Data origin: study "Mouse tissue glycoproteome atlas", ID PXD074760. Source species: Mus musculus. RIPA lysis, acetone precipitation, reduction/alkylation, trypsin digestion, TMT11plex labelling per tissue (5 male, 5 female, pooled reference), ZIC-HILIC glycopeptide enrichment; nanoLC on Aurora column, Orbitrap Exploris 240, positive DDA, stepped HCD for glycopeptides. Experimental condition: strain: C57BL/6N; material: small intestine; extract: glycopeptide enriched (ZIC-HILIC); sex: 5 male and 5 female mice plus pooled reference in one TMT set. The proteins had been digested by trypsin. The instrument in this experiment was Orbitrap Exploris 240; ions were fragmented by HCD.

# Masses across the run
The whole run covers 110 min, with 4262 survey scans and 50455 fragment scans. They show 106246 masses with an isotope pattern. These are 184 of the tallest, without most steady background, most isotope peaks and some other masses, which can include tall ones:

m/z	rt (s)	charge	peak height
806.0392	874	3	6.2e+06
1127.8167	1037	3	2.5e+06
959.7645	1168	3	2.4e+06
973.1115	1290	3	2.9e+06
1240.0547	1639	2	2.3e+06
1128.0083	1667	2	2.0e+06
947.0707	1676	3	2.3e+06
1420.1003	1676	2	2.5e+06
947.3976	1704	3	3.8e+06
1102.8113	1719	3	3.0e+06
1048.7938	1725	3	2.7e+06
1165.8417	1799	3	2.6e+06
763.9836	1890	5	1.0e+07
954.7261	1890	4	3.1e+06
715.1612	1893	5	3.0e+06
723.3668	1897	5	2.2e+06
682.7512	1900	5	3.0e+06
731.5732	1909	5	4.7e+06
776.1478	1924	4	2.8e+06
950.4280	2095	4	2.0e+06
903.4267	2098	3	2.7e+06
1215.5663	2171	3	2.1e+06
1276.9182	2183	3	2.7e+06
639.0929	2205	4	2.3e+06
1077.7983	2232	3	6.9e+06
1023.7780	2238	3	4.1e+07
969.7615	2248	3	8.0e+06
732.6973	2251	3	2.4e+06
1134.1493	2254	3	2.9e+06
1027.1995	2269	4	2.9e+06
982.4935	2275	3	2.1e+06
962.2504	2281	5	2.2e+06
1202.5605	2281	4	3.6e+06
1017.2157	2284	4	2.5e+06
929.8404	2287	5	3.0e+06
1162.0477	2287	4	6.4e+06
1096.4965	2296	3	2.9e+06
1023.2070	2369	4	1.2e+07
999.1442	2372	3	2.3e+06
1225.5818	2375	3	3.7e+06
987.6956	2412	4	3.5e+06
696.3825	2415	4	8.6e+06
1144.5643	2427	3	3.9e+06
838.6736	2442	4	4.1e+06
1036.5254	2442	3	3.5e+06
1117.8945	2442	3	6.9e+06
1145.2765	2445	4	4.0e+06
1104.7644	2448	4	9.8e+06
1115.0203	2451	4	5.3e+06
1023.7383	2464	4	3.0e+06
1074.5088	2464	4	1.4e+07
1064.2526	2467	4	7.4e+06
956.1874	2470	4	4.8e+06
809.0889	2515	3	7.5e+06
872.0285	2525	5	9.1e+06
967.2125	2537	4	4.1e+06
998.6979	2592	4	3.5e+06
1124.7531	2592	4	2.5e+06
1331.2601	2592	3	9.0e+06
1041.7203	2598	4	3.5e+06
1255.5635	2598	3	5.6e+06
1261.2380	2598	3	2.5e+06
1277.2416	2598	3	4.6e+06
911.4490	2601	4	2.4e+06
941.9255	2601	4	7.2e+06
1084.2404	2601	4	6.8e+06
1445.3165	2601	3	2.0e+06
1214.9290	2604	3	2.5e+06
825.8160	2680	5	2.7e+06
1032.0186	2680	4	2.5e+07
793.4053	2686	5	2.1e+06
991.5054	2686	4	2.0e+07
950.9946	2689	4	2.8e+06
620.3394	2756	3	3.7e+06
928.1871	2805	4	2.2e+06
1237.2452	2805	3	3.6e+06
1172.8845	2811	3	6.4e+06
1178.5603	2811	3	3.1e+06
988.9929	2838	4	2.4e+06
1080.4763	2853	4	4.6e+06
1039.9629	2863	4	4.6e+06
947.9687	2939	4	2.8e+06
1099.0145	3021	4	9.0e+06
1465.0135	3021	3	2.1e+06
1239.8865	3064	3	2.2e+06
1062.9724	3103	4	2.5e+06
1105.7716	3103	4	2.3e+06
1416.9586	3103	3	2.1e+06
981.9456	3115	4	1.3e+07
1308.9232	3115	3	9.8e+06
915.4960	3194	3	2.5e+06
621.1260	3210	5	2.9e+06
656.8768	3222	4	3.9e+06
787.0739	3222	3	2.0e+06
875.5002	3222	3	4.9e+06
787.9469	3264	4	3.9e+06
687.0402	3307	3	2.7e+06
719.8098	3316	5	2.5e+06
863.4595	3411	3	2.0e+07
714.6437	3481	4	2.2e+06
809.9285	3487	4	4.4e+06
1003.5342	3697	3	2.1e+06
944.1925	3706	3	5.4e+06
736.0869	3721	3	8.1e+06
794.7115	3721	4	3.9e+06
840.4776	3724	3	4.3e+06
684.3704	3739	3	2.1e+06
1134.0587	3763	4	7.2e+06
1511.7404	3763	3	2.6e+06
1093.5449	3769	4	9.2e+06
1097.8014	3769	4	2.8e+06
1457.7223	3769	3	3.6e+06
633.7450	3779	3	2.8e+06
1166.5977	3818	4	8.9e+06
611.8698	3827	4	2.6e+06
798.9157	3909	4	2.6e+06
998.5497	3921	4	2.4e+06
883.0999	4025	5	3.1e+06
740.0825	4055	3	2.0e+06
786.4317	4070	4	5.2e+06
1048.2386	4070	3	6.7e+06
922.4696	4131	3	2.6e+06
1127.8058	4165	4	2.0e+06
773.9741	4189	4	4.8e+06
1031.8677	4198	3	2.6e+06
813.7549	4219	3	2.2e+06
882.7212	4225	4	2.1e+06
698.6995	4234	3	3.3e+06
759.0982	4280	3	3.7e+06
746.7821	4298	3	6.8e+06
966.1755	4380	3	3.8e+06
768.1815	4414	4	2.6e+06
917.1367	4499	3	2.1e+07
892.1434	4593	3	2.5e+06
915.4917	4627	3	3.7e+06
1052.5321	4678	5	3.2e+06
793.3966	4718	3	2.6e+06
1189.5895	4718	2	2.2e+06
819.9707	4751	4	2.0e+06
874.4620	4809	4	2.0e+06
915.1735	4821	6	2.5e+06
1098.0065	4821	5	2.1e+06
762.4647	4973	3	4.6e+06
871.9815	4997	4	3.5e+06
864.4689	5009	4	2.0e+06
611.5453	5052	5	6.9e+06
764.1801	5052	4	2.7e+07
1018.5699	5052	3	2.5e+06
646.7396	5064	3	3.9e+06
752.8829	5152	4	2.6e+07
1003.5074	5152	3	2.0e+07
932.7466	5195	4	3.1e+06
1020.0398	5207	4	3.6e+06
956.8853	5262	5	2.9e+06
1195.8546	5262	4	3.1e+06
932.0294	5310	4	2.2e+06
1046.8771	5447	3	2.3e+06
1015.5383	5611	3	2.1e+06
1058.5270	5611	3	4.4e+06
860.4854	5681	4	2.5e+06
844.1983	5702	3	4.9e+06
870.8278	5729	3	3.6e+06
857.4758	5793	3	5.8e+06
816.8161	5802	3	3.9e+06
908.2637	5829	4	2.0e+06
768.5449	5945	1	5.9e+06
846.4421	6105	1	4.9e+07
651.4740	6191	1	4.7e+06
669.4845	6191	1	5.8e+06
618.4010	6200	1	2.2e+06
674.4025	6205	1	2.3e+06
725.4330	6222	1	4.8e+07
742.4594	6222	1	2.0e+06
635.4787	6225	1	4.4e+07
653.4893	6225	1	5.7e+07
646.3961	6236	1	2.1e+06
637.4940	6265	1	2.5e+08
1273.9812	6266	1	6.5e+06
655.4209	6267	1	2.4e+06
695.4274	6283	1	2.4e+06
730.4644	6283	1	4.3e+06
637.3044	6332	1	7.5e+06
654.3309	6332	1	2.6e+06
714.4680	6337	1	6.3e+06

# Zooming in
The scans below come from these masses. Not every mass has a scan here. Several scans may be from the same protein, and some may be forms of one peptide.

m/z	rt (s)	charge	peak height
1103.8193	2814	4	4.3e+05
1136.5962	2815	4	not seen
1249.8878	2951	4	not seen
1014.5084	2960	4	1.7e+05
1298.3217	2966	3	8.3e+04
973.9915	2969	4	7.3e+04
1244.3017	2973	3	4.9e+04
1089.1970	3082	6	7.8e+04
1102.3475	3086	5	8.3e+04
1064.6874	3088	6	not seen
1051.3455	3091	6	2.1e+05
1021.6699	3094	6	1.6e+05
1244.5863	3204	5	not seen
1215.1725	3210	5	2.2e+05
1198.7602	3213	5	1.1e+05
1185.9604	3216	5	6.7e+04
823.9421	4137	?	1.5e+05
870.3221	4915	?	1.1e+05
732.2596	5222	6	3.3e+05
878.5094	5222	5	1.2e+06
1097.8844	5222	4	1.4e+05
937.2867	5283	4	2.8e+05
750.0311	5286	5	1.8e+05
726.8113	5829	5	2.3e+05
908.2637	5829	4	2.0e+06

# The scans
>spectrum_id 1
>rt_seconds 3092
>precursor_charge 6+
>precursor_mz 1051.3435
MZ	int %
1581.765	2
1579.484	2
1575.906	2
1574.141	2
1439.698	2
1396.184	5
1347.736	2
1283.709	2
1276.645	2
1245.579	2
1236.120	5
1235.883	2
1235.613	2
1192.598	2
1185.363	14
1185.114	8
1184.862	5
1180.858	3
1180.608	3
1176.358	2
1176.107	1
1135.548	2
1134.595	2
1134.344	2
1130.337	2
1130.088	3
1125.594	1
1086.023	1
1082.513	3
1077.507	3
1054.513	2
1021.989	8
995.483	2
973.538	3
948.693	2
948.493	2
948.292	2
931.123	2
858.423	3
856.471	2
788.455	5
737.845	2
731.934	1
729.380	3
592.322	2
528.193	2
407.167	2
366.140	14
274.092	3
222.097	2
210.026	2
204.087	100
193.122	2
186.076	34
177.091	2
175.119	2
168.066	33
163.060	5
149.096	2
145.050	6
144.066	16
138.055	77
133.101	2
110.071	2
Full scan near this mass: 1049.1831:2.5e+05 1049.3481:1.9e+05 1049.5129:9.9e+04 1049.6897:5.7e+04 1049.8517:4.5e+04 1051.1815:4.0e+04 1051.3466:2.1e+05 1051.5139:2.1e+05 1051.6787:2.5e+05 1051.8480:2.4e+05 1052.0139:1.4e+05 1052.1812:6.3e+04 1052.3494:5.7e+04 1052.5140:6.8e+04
Candidate peptides: unassigned

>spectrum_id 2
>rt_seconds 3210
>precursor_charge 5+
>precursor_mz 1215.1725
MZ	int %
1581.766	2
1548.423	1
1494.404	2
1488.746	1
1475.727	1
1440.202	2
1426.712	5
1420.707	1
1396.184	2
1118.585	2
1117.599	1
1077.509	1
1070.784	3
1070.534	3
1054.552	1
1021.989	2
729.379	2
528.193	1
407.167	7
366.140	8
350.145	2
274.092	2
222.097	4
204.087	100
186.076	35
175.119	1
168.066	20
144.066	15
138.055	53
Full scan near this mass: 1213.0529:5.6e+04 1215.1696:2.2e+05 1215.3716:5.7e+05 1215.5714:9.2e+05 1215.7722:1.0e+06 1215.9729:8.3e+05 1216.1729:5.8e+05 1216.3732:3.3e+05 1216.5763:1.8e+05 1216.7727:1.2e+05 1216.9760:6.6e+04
Candidate peptides: unassigned

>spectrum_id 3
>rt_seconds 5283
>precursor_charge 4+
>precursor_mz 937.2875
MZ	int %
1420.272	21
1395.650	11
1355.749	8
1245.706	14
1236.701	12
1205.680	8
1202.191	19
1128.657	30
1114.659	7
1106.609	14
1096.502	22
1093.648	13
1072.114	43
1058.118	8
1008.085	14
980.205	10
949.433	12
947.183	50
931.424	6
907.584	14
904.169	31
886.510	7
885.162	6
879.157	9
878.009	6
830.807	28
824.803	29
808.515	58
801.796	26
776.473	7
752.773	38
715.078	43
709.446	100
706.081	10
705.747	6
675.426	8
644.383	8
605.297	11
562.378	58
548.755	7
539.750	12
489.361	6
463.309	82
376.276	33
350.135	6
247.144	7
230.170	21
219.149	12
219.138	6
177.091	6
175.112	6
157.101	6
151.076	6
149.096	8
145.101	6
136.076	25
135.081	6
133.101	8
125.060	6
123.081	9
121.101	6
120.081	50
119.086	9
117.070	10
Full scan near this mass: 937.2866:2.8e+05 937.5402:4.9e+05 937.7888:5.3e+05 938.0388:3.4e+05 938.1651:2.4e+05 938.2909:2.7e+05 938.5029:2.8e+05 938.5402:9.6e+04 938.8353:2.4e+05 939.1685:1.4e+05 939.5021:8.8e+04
Candidate peptides:
* [+229.1629]-VSVEIEK[+229.1629]PREELFQLFSYGEVVFVSK[+229.1629] (prob. 0.99)
Peak assignments: y4 at 709.446, y2 at 463.309, y3 at 562.378, y5 at 808.515, b20 3+ at 947.183, imm(F) at 120.081, b14 2+ at 1072.114, b14 3+ at 715.078, b15 3+ at 752.773, y1 at 376.276, b19 3+ at 904.169, b15 2+ at 1128.657, b17 3+ at 830.807, b16 3+ at 801.796, imm(Y) at 136.076, whole tag at 230.170, b20 2+ at 1420.272, b16 2+ at 1202.191, y6 at 907.584, b17 2+ at 1245.706, b13 2+ at 1008.085, y8 at 1093.648, b17-H2O 2+ at 1236.701, VF-CO internal at 219.149, b21 3+ at 980.205, b19 2+ at 1355.749, b4 at 644.383, VF internal at 247.144, b6 at 886.510, YGE internal at 350.135, b11 2+ at 878.009, b18 3+ at 885.162

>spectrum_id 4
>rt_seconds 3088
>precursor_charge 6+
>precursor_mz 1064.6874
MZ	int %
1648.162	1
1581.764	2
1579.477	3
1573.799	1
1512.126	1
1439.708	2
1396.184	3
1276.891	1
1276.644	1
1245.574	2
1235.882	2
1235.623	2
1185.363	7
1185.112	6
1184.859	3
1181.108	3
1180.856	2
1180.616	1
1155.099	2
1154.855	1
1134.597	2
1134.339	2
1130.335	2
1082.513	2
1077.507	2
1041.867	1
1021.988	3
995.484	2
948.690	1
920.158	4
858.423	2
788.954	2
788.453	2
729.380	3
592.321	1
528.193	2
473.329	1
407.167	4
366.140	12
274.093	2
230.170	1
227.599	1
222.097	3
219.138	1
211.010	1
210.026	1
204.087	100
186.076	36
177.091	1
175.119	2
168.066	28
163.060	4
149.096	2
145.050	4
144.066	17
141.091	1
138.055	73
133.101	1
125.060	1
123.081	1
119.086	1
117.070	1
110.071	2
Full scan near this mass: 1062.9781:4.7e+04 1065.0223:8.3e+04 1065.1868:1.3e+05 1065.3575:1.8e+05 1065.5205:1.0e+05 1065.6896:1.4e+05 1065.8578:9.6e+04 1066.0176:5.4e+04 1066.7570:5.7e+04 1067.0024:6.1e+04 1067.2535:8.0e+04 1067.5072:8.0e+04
Candidate peptides: none found

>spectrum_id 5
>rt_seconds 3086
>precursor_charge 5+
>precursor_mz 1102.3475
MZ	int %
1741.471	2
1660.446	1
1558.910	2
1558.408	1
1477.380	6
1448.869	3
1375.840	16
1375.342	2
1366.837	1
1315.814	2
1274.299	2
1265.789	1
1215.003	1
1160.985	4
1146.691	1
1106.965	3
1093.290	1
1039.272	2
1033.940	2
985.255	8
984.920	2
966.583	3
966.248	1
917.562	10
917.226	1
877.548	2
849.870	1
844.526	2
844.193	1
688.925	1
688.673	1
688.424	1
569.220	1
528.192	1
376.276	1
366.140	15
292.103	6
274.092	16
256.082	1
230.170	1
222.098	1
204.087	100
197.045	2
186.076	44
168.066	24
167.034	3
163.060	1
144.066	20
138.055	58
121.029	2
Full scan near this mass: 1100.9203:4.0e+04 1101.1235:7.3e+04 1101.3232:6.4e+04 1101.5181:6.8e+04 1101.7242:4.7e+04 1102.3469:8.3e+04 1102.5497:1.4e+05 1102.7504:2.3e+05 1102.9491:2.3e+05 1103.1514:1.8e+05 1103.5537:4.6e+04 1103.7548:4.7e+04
Candidate peptides: no peptide assigned

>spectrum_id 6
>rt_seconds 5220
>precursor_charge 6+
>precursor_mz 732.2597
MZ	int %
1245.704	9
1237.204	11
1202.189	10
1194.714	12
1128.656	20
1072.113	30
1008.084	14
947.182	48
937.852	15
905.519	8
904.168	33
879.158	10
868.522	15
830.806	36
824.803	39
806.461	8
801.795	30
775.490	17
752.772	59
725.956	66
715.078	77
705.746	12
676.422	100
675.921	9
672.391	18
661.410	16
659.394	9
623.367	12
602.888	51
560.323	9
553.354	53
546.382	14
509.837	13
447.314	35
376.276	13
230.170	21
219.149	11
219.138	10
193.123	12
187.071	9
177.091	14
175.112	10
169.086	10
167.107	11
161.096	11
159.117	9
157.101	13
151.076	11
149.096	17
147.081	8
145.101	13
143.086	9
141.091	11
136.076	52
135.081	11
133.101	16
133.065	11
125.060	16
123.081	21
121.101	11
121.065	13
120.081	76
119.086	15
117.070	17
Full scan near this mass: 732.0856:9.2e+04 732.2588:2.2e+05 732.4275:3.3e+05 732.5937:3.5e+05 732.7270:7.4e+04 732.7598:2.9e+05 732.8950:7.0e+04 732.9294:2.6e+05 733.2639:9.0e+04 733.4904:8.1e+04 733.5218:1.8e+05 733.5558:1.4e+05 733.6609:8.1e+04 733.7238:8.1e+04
Compared with scan 3, this peptide measures about 642.39 Da heavier. Recurring here: that scan's b15 3+, b16 2+, b16 3+, b17 2+, b17 3+, b19 3+, b20 3+ and y1.
Candidate peptides:
* [+229.1629]-VSVEIEK[+229.1629]PREELFQLFSYGEVVFVSK[+229.1629]DVAK[+229.1629] (prob. 0.99)
Peak assignments: y8 2+ at 676.422, b14 3+ at 715.078, imm(F) at 120.081, y9 2+ at 725.956, b15 3+ at 752.772, y6 2+ at 553.354, imm(Y) at 136.076, y7 2+ at 602.888, b20 3+ at 947.182, b17 3+ at 830.806, y2 at 447.314, b19 3+ at 904.168, b16 3+ at 801.795, b14 2+ at 1072.113, whole tag at 230.170, b15 2+ at 1128.656, b13 3+ at 672.391, y10 2+ at 775.490, y4 at 661.410, y12 2+ at 868.522, y3 at 546.382, b13 2+ at 1008.084, y1 at 376.276, y5 2+ at 509.837, b12 3+ at 623.367, b16 2+ at 1202.189, GE internal at 187.071, VSK[+229.1629]D internal at 659.394, b17 2+ at 1245.704, SK[+229.1629]D internal at 560.323

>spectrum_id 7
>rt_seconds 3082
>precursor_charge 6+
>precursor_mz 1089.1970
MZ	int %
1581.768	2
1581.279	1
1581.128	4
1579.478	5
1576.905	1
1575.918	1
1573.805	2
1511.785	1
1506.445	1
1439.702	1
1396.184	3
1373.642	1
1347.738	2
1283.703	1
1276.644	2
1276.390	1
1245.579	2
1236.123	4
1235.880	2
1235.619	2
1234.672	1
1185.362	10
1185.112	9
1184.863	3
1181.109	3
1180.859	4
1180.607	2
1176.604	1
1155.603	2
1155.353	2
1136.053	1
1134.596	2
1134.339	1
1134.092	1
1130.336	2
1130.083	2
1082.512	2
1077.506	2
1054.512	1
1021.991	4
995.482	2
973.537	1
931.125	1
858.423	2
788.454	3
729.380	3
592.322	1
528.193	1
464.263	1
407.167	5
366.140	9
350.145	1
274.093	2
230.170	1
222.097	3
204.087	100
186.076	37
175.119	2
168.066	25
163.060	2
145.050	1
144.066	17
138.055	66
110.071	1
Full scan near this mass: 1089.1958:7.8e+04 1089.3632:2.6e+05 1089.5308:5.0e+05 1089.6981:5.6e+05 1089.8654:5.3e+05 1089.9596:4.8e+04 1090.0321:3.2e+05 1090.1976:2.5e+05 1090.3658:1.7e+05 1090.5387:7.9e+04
Candidate peptides:
* [+229.1629]-TK[+229.1629]LENITNPWSPSHSLVQPTLEQTQYSHEHQAAFR with an N-glycan of about 1997 Da, composition not settled (prob. 0.90)
Peak assignments: HexNAc at 204.087, HexNAc fragment at 138.055, HexNAc-H2O at 186.076, HexNAc-2H2O at 168.066, HexNAc fragment at 144.066, Y1 4+ 2nd isotope at 1185.362, HexHexNAc at 366.140, Y1 4+ isotope at 1185.112, Y1 3+ at 1579.478, y17 2+ at 1021.991, y21 2+ isotope at 1236.123, y24 2+ at 1396.184, Y1 4+ at 1184.863, y6 at 729.380, y27 2+ isotope at 1581.768, y9 at 1082.512, Y0 4+ 2nd isotope at 1134.596, y10 at 1245.579, y18-NH3 2+ at 1077.506, y21 2+ at 1235.619, y7 at 858.423, y1 at 175.119, y8 at 995.482, y5 at 592.322, Y0 4+ isotope at 1134.339, whole tag at 230.170, Hex2HexNAc at 528.193, y25 2+ at 1439.702, y27 3+ at 1054.512, y27 2+ at 1581.279, imm(H) at 110.071, y24 3+ at 931.125, y4 at 464.263, y11 at 1373.642, Y0 3+ at 1511.785, Y0 4+ at 1134.092

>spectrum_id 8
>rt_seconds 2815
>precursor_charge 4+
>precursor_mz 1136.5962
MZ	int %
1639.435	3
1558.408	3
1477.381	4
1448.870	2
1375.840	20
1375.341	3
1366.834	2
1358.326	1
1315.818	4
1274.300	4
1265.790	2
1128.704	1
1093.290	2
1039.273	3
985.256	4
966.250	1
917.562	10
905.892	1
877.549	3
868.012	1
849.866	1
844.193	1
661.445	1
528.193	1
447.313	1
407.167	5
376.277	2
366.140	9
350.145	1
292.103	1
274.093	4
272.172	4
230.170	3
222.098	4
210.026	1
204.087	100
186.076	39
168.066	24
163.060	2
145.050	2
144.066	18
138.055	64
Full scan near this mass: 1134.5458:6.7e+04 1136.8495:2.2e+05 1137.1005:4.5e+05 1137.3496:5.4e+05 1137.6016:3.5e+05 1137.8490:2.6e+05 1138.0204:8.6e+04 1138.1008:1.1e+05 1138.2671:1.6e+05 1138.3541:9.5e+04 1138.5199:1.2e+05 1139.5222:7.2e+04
Candidate peptides:
* [+229.1629]-K[+229.1629]ELGLESSK[+229.1629]NLTLAK[+229.1629] with an N-glycan of about 1996 Da, composition not settled (prob. 0.90)
Peak assignments: HexNAc at 204.087, HexNAc fragment at 138.055, HexNAc-H2O at 186.076, HexNAc-2H2O at 168.066, Y1 2+ at 1375.840, HexNAc fragment at 144.066, Y1 3+ at 917.562, HexHexNAc at 366.140, Y2 2+ at 1477.381, NeuAc-H2O at 274.093, Y2 3+ at 985.256, y8-NH3 at 1315.818, Y0 2+ at 1274.300, Y3 3+ at 1039.273, Y4 2+ at 1639.435, Y3 2+ at 1558.408, whole tag at 230.170, Y4 3+ at 1093.290, y1 at 376.277, Hex2HexNAc at 528.193, NeuAc at 292.103, y4 at 661.445, b6 at 1128.704, y2 at 447.313, Y0 3+ at 849.866

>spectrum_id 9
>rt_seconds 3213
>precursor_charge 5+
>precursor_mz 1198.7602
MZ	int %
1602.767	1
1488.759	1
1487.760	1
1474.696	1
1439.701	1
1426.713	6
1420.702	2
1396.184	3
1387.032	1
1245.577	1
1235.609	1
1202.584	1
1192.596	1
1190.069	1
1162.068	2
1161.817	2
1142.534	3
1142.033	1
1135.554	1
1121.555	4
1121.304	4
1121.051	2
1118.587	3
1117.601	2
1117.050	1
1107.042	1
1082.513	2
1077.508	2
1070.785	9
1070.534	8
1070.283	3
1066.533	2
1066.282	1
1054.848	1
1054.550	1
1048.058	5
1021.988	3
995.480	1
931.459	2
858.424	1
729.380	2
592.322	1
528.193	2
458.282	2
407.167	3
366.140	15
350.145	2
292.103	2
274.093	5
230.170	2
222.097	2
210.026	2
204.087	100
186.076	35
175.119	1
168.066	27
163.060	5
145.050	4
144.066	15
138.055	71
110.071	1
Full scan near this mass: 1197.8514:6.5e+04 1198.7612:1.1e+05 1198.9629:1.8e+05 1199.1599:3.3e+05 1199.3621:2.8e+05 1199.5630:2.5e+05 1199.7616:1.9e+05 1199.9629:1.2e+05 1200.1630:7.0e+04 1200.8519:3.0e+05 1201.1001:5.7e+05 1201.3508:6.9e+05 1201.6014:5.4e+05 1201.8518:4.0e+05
Candidate peptides:
* [+229.1629]-LENITNPWSPSHSLVQPTLEQTQYSHEHQAAFR carrying about 1915 Da of N-glycan of unsettled composition (prob. 0.90)
Peak assignments: HexNAc at 204.087, HexNAc fragment at 138.055, HexNAc-H2O at 186.076, HexNAc-2H2O at 168.066, HexHexNAc at 366.140, HexNAc fragment at 144.066, Y1 4+ 2nd isotope at 1070.785, Y1 4+ isotope at 1070.534, Y1 3+ at 1426.713, Y2 4+ 2nd isotope at 1121.555, Y2 4+ isotope at 1121.304, y17 2+ at 1021.988, Y1 4+ at 1070.283, y24 2+ at 1396.184, y6 at 729.380, Hex2HexNAc at 528.193, Y2 4+ at 1121.051, y18-NH3 2+ at 1077.508, y9 at 1082.513, whole tag at 230.170, y1 at 175.119, y21 2+ at 1235.609, y19 2+ at 1135.554, y7 at 858.424, b24-NH3 2+ at 1488.759, imm(H) at 110.071, y12 at 1474.696, y8 at 995.480, y10 at 1245.577, y25 2+ at 1439.701, y5 at 592.322

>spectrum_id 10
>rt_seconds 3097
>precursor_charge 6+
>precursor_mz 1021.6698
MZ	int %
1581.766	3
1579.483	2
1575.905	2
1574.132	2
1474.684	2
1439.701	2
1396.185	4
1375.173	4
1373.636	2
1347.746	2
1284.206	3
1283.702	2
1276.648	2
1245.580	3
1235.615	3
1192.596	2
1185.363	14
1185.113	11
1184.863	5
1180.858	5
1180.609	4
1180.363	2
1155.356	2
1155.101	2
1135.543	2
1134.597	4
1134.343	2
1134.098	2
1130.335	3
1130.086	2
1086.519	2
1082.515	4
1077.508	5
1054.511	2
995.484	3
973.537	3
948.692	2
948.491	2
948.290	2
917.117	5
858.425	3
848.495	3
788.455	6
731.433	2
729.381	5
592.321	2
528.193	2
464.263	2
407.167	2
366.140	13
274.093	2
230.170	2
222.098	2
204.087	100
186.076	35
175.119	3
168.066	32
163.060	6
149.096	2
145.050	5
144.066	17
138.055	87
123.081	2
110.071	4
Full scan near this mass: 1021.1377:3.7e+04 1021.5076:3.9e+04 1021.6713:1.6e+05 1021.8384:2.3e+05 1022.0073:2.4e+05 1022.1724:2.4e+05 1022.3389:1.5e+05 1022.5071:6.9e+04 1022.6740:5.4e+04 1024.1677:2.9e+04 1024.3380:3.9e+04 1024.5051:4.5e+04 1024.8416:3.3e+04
Candidate peptides:
* [+229.1629]-TK[+229.1629]LENITNPWSPSHSLVQPTLEQTQYSHEHQAAFR, glycosylated (about 1591 Da of glycan, composition uncertain), taking the precursor as the M+1 isotope peak (prob. 0.90)
Peak assignments: HexNAc at 204.087, HexNAc fragment at 138.055, HexNAc-H2O at 186.076, HexNAc-2H2O at 168.066, HexNAc fragment at 144.066, Y1 4+ 2nd isotope at 1185.363, HexHexNAc at 366.140, Y1 4+ isotope at 1185.113, Y1 4+ at 1184.863, y6 at 729.381, y18-NH3 2+ at 1077.508, y24 2+ at 1396.185, imm(H) at 110.071, y9 at 1082.515, Y0 4+ 2nd isotope at 1134.597, y21 2+ at 1235.615, y7 at 858.425, y1 at 175.119, y10 at 1245.580, y8 at 995.484, y5 at 592.321, y4 at 464.263, Y0 4+ at 1134.098, whole tag at 230.170, Hex2HexNAc at 528.193, y27 3+ at 1054.511, y25 2+ at 1439.701, Y0 4+ isotope at 1134.343, y12 at 1474.684, y11 at 1373.636, Y1 3+ at 1579.483

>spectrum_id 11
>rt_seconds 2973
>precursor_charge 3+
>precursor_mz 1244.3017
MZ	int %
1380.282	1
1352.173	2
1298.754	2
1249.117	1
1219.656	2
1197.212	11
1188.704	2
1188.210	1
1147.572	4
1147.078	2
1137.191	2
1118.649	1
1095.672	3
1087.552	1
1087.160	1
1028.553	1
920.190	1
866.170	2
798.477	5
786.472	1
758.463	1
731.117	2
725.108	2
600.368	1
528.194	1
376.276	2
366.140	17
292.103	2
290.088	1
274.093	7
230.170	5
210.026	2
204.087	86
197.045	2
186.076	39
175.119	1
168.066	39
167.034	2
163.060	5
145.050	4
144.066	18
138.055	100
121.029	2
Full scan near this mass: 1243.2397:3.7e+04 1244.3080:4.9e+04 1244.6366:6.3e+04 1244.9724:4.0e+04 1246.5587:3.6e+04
Candidate peptides: no confident match

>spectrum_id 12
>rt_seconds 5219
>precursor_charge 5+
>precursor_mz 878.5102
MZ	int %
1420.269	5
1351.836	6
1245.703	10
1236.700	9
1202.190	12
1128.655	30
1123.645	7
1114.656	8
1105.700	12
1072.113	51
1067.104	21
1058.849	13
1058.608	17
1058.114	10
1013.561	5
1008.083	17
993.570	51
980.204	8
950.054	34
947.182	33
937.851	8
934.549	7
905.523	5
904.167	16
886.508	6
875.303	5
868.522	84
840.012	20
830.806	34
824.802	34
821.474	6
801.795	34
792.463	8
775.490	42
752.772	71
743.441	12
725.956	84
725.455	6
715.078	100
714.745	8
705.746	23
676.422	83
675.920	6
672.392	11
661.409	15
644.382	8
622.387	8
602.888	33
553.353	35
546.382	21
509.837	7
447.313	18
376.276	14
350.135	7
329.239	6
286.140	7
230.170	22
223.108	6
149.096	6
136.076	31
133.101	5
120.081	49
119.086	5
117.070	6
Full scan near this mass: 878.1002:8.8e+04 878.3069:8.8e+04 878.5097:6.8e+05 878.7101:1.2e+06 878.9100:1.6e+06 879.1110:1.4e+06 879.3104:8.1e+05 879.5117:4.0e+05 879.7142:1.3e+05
The same neutral mass as scan 6, at another charge and at about the same time. Recurring here: scan 6's y4, y5 2+, y6 2+, y7 2+, y8 2+, y9 2+, y10 2+ and y12 2+.
Candidate peptides:
* [+229.1629]-VSVEIEK[+229.1629]PREELFQLFSYGEVVFVSK[+229.1629]DVAK[+229.1629] (prob. 0.99)
Peak assignments: b14 3+ at 715.078, y12 2+ at 868.522, y9 2+ at 725.956, y8 2+ at 676.422, b15 3+ at 752.772, y14 2+ at 993.570, b14 2+ at 1072.113, imm(F) at 120.081, y10 2+ at 775.490, y6 2+ at 553.353, b16 3+ at 801.795, b17 3+ at 830.806, y13 2+ at 950.054, y7 2+ at 602.888, b20 3+ at 947.182, imm(Y) at 136.076, b15 2+ at 1128.655, whole tag at 230.170, y3 at 546.382, y15 2+ at 1067.104, y11 2+ at 840.012, y2 at 447.313, b13 2+ at 1008.083, b19 3+ at 904.167, y4 at 661.409, y1 at 376.276, y6 at 1105.700, b16 2+ at 1202.190, b13 3+ at 672.392, b17 2+ at 1245.703, b17-H2O 2+ at 1236.700, b21 3+ at 980.204, b4 at 644.382, b7 2+ at 622.387, y5 2+ at 509.837, GEV internal at 286.140, b12 2+ at 934.549, YGE internal at 350.135, y16 2+ at 1123.645, b1 at 329.239, b6 at 886.508, y8 at 1351.836, b20 2+ at 1420.269

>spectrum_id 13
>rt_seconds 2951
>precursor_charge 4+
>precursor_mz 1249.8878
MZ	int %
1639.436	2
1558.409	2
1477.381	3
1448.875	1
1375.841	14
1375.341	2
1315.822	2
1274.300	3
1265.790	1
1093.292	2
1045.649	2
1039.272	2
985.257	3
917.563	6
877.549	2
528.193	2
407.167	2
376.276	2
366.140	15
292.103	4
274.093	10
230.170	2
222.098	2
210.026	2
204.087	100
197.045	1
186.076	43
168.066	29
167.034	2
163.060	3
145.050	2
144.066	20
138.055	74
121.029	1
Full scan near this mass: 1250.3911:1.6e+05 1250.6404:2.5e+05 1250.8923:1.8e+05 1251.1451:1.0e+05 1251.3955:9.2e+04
Candidate peptides: no peptide assigned

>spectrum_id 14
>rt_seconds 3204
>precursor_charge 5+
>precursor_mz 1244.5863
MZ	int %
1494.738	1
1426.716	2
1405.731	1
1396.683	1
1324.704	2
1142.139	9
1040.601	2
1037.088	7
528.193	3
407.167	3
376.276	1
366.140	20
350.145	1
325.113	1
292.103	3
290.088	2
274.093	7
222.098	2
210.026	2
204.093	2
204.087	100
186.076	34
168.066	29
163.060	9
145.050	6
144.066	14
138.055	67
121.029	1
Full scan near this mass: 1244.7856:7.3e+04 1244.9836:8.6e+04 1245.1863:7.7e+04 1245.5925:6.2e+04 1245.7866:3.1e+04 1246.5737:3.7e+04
Candidate peptides: no reliable match

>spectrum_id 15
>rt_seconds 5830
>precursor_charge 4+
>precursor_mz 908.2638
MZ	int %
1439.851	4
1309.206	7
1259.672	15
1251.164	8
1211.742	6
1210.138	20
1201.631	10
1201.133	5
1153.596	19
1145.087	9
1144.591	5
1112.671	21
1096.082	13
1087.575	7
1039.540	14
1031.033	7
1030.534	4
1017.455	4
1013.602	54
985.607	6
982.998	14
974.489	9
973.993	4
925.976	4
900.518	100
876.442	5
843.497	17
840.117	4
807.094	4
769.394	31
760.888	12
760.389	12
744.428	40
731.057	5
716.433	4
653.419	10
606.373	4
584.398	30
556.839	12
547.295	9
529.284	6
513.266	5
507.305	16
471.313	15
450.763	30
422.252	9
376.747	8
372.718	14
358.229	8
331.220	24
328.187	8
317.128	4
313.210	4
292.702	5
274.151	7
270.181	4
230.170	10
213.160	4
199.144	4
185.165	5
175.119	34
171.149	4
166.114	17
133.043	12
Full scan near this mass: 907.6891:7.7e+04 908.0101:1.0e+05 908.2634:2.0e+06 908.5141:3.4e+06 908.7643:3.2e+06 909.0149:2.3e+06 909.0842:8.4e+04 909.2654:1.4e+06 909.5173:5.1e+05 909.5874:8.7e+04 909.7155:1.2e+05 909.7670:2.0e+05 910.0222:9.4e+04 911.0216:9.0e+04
Candidate peptides:
* [+229.1629]-QILC[+57.0215]VGLVVLDIINVVDK[+229.1629]YPEEDTDRR (prob. 0.99)
Peak assignments: b6 at 900.518, b7 at 1013.602, b4 at 744.428, y1 at 175.119, y10 2+ at 769.394, b3 at 584.398, y2 at 331.220, b8 at 1112.671, y18 2+ at 1210.138, y17 2+ at 1153.596, y2 2+ at 166.114, b5 at 843.497, b2 at 471.313, y19 2+ at 1259.672, y15 2+ at 1039.540, y14 2+ at 982.998, y16 2+ at 1096.082, imm(C(cam)) at 133.043, y10-NH3 2+ at 760.888, y10-H2O 2+ at 760.389, whole tag at 230.170, y18-NH3 2+ at 1201.631, y17-NH3 2+ at 1145.087, y14-NH3 2+ at 974.489, y4 at 547.295, b1 at 358.229, VLD internal at 328.187, y19-NH3 2+ at 1251.164, y4 2+ at 274.151, y15-NH3 2+ at 1031.033, y16-NH3 2+ at 1087.575, y20 2+ at 1309.206, y4-H2O at 529.284, a7 at 985.607, b9 at 1211.742, y12 2+ at 876.442, y16 3+ at 731.057, y17-H2O 2+ at 1144.591, y10 3+ at 513.266, y18-H2O 2+ at 1201.133, LV-CO internal at 185.165, C[+57.0215]VG internal at 317.128, y18 3+ at 807.094, VGL internal at 270.181, y2-H2O at 313.210, VV internal at 199.144, y19 3+ at 840.117, y13 2+ at 925.976, LV internal at 213.160, y15-H2O 2+ at 1030.534, b11 at 1439.851, VV-CO internal at 171.149, y14-H2O 2+ at 973.993, y8 at 1017.455, a4 at 716.433

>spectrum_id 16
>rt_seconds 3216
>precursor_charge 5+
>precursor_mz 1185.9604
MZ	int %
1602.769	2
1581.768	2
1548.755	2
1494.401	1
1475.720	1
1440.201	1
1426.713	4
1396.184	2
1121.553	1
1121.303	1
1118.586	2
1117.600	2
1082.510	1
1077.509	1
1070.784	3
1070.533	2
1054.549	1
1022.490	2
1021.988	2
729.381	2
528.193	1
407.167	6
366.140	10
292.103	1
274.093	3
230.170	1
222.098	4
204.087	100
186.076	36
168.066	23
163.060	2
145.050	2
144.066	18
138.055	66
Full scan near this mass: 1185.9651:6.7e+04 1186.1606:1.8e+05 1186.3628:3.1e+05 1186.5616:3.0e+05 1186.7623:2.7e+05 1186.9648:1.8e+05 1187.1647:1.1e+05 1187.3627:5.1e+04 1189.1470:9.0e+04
Candidate peptides: unidentified

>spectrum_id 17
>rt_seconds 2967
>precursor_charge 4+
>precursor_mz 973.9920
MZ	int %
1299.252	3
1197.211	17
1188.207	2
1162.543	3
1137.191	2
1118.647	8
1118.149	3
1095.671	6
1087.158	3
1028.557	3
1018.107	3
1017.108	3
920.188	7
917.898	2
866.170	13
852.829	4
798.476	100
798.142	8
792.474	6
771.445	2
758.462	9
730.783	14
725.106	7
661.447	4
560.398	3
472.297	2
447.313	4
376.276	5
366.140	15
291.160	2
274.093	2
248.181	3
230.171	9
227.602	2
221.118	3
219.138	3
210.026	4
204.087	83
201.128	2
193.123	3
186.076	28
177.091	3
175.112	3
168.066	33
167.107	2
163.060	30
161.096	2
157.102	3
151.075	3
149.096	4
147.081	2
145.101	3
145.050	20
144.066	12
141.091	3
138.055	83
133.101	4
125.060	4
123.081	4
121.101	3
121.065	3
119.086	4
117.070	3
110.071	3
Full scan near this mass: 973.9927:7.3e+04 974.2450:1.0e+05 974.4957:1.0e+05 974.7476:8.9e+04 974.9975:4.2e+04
Candidate peptides:
* [+229.1629]-ELGLESSK[+229.1629]NLTLAK[+229.1629] carrying about 1703 Da of N-glycan of unsettled composition (prob. 0.90)
Peak assignments: Y1 3+ at 798.476, HexNAc fragment at 138.055, HexNAc at 204.087, HexNAc-2H2O at 168.066, HexNAc-H2O at 186.076, Y1 2+ at 1197.211, HexHexNAc at 366.140, Y0 3+ at 730.783, Y2 3+ at 866.170, HexNAc fragment at 144.066, whole tag at 230.171, Y3 3+ at 920.188, Y0 2+ at 1095.671, y1 at 376.276, y2 at 447.313, y4 at 661.447, y3 at 560.398, b2 at 472.297, b5 at 771.445

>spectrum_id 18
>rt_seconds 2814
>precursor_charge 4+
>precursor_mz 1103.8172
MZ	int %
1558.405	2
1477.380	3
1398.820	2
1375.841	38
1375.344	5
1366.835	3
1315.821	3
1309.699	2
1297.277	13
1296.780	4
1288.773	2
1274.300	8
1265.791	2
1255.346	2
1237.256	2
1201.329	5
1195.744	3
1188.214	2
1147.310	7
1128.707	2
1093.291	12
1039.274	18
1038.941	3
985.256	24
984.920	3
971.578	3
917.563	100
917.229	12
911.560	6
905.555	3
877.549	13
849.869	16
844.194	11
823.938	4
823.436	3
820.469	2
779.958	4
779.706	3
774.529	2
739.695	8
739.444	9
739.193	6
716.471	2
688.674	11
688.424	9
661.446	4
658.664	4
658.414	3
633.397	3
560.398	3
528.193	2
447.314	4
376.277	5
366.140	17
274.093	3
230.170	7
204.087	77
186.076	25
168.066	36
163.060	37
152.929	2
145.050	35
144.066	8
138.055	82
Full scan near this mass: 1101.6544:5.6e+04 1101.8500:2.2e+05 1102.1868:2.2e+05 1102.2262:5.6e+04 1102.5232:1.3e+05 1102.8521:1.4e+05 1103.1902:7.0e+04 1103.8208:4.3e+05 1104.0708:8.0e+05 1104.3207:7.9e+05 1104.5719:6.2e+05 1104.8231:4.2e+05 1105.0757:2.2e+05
Candidate peptides:
* [+229.1629]-K[+229.1629]ELGLESSK[+229.1629]N[+1864.6342]LTLAK[+229.1629] (prob. 0.90)
Peak assignments: Y1 3+ at 917.563, HexNAc fragment at 138.055, HexNAc at 204.087, Y1 2+ at 1375.841, HexNAc-2H2O at 168.066, HexNAc-H2O at 186.076, Y2 3+ at 985.256, Y3 3+ at 1039.274, HexHexNAc at 366.140, Y0 3+ at 849.869, Y4 3+ at 1093.291, Y1 4+ isotope at 688.674, Y1 4+ at 688.424, Y2 4+ isotope at 739.444, HexNAc fragment at 144.066, Y2 4+ 2nd isotope at 739.695, Y0 2+ at 1274.300, Y5 3+ at 1147.310, whole tag at 230.170, Y2 4+ at 739.193, y1 at 376.277, y4 at 661.446, Y3 4+ isotope at 779.958, y2 at 447.314, Y3 4+ at 779.706, y3 at 560.398, Y2 2+ at 1477.380, Hex2HexNAc at 528.193, b6 at 1128.707, b2 at 716.471, Y3 2+ at 1558.405, y5 at 774.529

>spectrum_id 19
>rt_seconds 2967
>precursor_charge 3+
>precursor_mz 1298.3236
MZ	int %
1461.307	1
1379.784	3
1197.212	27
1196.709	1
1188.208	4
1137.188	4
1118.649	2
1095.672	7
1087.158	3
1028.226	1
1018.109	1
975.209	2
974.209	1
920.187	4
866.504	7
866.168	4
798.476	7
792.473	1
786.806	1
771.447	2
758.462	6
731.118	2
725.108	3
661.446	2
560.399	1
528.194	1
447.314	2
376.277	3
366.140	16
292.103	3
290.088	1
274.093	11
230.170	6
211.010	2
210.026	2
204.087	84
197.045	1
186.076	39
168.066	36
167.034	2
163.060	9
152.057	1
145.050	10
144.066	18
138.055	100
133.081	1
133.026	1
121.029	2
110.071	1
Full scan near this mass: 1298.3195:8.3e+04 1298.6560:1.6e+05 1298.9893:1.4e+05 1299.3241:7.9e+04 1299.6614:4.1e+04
Candidate peptides:
* [+229.1629]-ELGLESSK[+229.1629]NLTLAK[+229.1629], glycosylated (about 1703 Da of glycan, composition uncertain) (prob. 0.90)
Peak assignments: HexNAc fragment at 138.055, HexNAc at 204.087, HexNAc-H2O at 186.076, HexNAc-2H2O at 168.066, Y1 2+ at 1197.212, HexNAc fragment at 144.066, HexHexNAc at 366.140, Y1 3+ at 798.476, Y0 2+ at 1095.672, Y2 3+ isotope at 866.504, whole tag at 230.170, Y3 3+ at 920.187, Y2 3+ at 866.168, y1 at 376.277, Y3 2+ at 1379.784, y2 at 447.314, b5 at 771.447, y4 at 661.446, y3 at 560.399, Hex2HexNAc at 528.194, Y4 3+ at 974.209, Y5 3+ at 1028.226

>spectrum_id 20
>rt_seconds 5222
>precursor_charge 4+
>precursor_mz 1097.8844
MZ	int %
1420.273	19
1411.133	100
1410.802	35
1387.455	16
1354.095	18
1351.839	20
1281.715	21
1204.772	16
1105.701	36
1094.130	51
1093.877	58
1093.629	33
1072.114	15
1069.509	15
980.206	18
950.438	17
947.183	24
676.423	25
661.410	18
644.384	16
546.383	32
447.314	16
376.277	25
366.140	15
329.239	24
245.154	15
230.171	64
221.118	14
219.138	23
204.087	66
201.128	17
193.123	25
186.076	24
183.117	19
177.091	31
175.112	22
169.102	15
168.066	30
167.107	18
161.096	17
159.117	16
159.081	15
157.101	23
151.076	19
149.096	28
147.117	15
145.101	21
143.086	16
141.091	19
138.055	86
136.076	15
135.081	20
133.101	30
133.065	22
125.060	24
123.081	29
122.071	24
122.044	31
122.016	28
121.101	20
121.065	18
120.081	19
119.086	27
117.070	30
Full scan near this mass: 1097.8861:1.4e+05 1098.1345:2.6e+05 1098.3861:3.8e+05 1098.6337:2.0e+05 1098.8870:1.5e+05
Same neutral mass as scan 6, at another charge and at about the same time. Shared peaks include scan 6's b14 2+, b20 3+, y1, y2, y3, y4 and y8 2+.
Candidate peptides:
* [+229.1629]-VSVEIEK[+229.1629]PREELFQLFSYGEVVFVSK[+229.1629]DVAK[+229.1629] (prob. 0.90)
Peak assignments: whole tag at 230.171, prec-NH3 4+ isotope at 1093.877, prec-NH3 4+ 2nd isotope at 1094.130, y6 at 1105.701, prec-NH3 4+ at 1093.629, y3 at 546.383, y1 at 376.277, y8 2+ at 676.423, b20 3+ at 947.183, b1 at 329.239, b27 3+ at 1281.715, y8 at 1351.839, imm(F) at 120.081, b20 2+ at 1420.273, y29 3+ at 1354.095, b21 3+ at 980.206, y4 at 661.410, y2 at 447.314, y7 at 1204.772, b4 at 644.384, imm(Y) at 136.076, b14 2+ at 1072.114

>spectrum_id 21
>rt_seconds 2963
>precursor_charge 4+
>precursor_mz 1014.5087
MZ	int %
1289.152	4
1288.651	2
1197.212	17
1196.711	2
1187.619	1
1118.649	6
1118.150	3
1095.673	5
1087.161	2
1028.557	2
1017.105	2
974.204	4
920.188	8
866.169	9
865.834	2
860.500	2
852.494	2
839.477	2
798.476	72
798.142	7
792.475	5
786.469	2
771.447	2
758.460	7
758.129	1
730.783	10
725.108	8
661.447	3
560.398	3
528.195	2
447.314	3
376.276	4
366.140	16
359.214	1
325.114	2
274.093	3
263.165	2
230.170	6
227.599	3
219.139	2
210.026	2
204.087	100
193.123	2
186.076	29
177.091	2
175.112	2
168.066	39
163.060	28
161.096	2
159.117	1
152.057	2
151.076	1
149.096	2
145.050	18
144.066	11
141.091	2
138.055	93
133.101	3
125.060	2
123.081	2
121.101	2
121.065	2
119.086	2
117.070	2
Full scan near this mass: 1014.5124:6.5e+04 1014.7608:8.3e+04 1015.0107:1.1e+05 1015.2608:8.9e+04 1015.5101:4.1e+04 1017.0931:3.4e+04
Candidate peptides:
* [+229.1629]-ELGLESSK[+229.1629]NLTLAK[+229.1629] with an N-glycan of about 1865 Da, composition not settled (prob. 0.90)
Peak assignments: HexNAc at 204.087, HexNAc fragment at 138.055, Y1 3+ at 798.476, HexNAc-2H2O at 168.066, HexNAc-H2O at 186.076, Y1 2+ at 1197.212, HexHexNAc at 366.140, HexNAc fragment at 144.066, Y0 3+ at 730.783, Y2 3+ at 866.169, Y3 3+ at 920.188, whole tag at 230.170, Y0 2+ at 1095.673, y1 at 376.276, Y4 3+ at 974.204, y2 at 447.314, y4 at 661.447, y3 at 560.398, Hex2HexNAc at 528.195, b5 at 771.447, b1 at 359.214

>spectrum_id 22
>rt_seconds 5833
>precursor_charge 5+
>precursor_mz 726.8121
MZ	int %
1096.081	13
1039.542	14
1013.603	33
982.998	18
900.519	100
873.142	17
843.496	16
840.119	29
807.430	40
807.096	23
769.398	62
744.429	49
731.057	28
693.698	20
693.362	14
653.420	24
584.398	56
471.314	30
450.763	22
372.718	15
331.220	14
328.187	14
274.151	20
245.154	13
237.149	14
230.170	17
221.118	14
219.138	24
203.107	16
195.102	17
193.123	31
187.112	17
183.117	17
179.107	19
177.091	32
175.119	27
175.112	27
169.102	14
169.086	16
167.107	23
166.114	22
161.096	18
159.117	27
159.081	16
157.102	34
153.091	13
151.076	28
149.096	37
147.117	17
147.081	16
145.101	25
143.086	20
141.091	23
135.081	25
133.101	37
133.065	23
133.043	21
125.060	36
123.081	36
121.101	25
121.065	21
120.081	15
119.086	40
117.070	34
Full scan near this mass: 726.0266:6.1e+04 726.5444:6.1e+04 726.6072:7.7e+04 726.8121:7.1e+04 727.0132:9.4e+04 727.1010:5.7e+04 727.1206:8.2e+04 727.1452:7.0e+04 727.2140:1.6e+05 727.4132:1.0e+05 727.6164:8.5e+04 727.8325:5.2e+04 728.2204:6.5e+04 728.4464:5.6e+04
Same neutral mass as scan 15, in a different charge state and at about the same time. The peaks in common include scan 15's y4 2+, y10 2+, y14 2+, y15 2+, y16 2+, y16 3+, y18 3+ and y19 3+.
Candidate peptides:
* [+229.1629]-QILC[+57.0215]VGLVVLDIINVVDK[+229.1629]YPEEDTDRR (prob. 0.99)
Peak assignments: b6 at 900.519, y10 2+ at 769.398, b3 at 584.398, b4 at 744.429, y18 3+ isotope at 807.430, b7 at 1013.603, b2 at 471.314, y19 3+ at 840.119, y16 3+ at 731.057, y1 at 175.119, y18 3+ at 807.096, y2 2+ at 166.114, imm(C(cam)) at 133.043, y15 3+ isotope at 693.698, y4 2+ at 274.151, y14 2+ at 982.998, whole tag at 230.170, y20 3+ at 873.142, b5 at 843.496, VLD internal at 328.187, y15 2+ at 1039.542, y15 3+ at 693.362, y2 at 331.220, y16 2+ at 1096.081

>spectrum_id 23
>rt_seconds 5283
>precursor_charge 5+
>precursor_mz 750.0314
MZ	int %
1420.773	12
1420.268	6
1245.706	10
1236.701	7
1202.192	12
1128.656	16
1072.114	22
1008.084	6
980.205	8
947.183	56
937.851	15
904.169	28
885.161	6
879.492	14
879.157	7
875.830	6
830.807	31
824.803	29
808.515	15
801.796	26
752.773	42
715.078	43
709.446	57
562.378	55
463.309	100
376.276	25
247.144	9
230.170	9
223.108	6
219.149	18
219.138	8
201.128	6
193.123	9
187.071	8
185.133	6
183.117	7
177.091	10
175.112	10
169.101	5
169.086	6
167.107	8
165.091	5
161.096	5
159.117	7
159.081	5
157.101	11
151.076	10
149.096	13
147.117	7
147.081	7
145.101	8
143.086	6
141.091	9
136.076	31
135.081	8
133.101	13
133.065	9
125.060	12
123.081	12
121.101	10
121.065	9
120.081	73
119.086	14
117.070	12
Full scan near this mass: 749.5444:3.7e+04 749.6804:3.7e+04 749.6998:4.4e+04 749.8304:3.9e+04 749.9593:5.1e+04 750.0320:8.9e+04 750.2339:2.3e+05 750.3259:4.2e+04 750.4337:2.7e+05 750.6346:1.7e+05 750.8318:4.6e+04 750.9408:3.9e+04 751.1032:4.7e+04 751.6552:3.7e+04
The same neutral mass as scan 3, at another charge and at about the same time. Recurring here: that scan's b20 2+, b20 3+, b21 3+, y1, y2, y3, y4 and y5.
Candidate peptides:
* [+229.1629]-VSVEIEK[+229.1629]PREELFQLFSYGEVVFVSK[+229.1629] (prob. 0.99)
Peak assignments: y2 at 463.309, imm(F) at 120.081, y4 at 709.446, b20 3+ at 947.183, y3 at 562.378, b14 3+ at 715.078, b15 3+ at 752.773, imm(Y) at 136.076, b17 3+ at 830.807, b19 3+ at 904.169, b16 3+ at 801.796, y1 at 376.276, b14 2+ at 1072.114, VF-CO internal at 219.149, b15 2+ at 1128.656, y5 at 808.515, b20 2+ isotope at 1420.773, b16 2+ at 1202.192, b17 2+ at 1245.706, whole tag at 230.170, VF internal at 247.144, b21 3+ at 980.205, GE internal at 187.071, b17-H2O 2+ at 1236.701, b20 2+ at 1420.268, b13 2+ at 1008.084, b18 3+ at 885.161

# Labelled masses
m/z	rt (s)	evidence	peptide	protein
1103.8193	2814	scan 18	[+229.1629]-K[+229.1629]ELGLESSK[+229.1629]N[+1864.6342]LTLAK[+229.1629]	Aoc1
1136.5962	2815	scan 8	[+229.1629]-K[+229.1629]ELGLESSK[+229.1629]NLTLAK[+229.1629] plus an N-glycan near 1996 Da; its composition is open	Aoc1
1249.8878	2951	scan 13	no label	-
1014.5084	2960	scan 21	[+229.1629]-ELGLESSK[+229.1629]NLTLAK[+229.1629] carrying about 1865 Da of N-glycan of unsettled composition	Aoc1
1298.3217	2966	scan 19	[+229.1629]-ELGLESSK[+229.1629]NLTLAK[+229.1629] with an N-glycan of about 1703 Da, composition not settled	Aoc1
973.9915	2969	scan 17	[+229.1629]-ELGLESSK[+229.1629]NLTLAK[+229.1629] with an N-glycan of about 1703 Da, composition not settled	Aoc1
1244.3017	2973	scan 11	no label	-
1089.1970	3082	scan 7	[+229.1629]-TK[+229.1629]LENITNPWSPSHSLVQPTLEQTQYSHEHQAAFR, glycosylated (about 1997 Da of glycan, composition uncertain)	Aoc1
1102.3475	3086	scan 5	no label	-
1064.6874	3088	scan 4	no label	-
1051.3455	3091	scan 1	no label	-
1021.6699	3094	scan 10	[+229.1629]-TK[+229.1629]LENITNPWSPSHSLVQPTLEQTQYSHEHQAAFR, glycosylated (about 1591 Da of glycan, composition uncertain), taking the precursor as the M+1 isotope peak	Aoc1
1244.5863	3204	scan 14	no label	-
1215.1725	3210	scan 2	no label	-
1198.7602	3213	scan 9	[+229.1629]-LENITNPWSPSHSLVQPTLEQTQYSHEHQAAFR with an N-glycan of about 1915 Da, composition not settled	Aoc1
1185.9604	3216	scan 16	no label	-
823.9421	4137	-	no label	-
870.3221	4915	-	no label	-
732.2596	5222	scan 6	[+229.1629]-VSVEIEK[+229.1629]PREELFQLFSYGEVVFVSK[+229.1629]DVAK[+229.1629]	Khk
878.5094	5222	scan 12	[+229.1629]-VSVEIEK[+229.1629]PREELFQLFSYGEVVFVSK[+229.1629]DVAK[+229.1629]	Khk
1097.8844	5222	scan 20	[+229.1629]-VSVEIEK[+229.1629]PREELFQLFSYGEVVFVSK[+229.1629]DVAK[+229.1629]	Khk
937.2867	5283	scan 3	[+229.1629]-VSVEIEK[+229.1629]PREELFQLFSYGEVVFVSK[+229.1629]	Khk
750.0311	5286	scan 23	[+229.1629]-VSVEIEK[+229.1629]PREELFQLFSYGEVVFVSK[+229.1629]	Khk
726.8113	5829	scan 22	[+229.1629]-QILC[+57.0215]VGLVVLDIINVVDK[+229.1629]YPEEDTDRR	Khk
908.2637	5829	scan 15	[+229.1629]-QILC[+57.0215]VGLVVLDIINVVDK[+229.1629]YPEEDTDRR	Khk

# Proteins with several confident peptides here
- Scans 3, 6, 12, 15, 20, 22 and 23: 3 peptides of Ketohexokinase (Khk, P97328). These scans cover residues 5-31 and 168-197 of its 298 residues.
- Scans 7, 8, 9, 10, 17, 18, 19 and 21: 4 peptides of Diamine oxidase [copper-containing] (Aoc1, Q8JZQ5). These scans cover residues 52-66 and 534-568 of its 751 residues.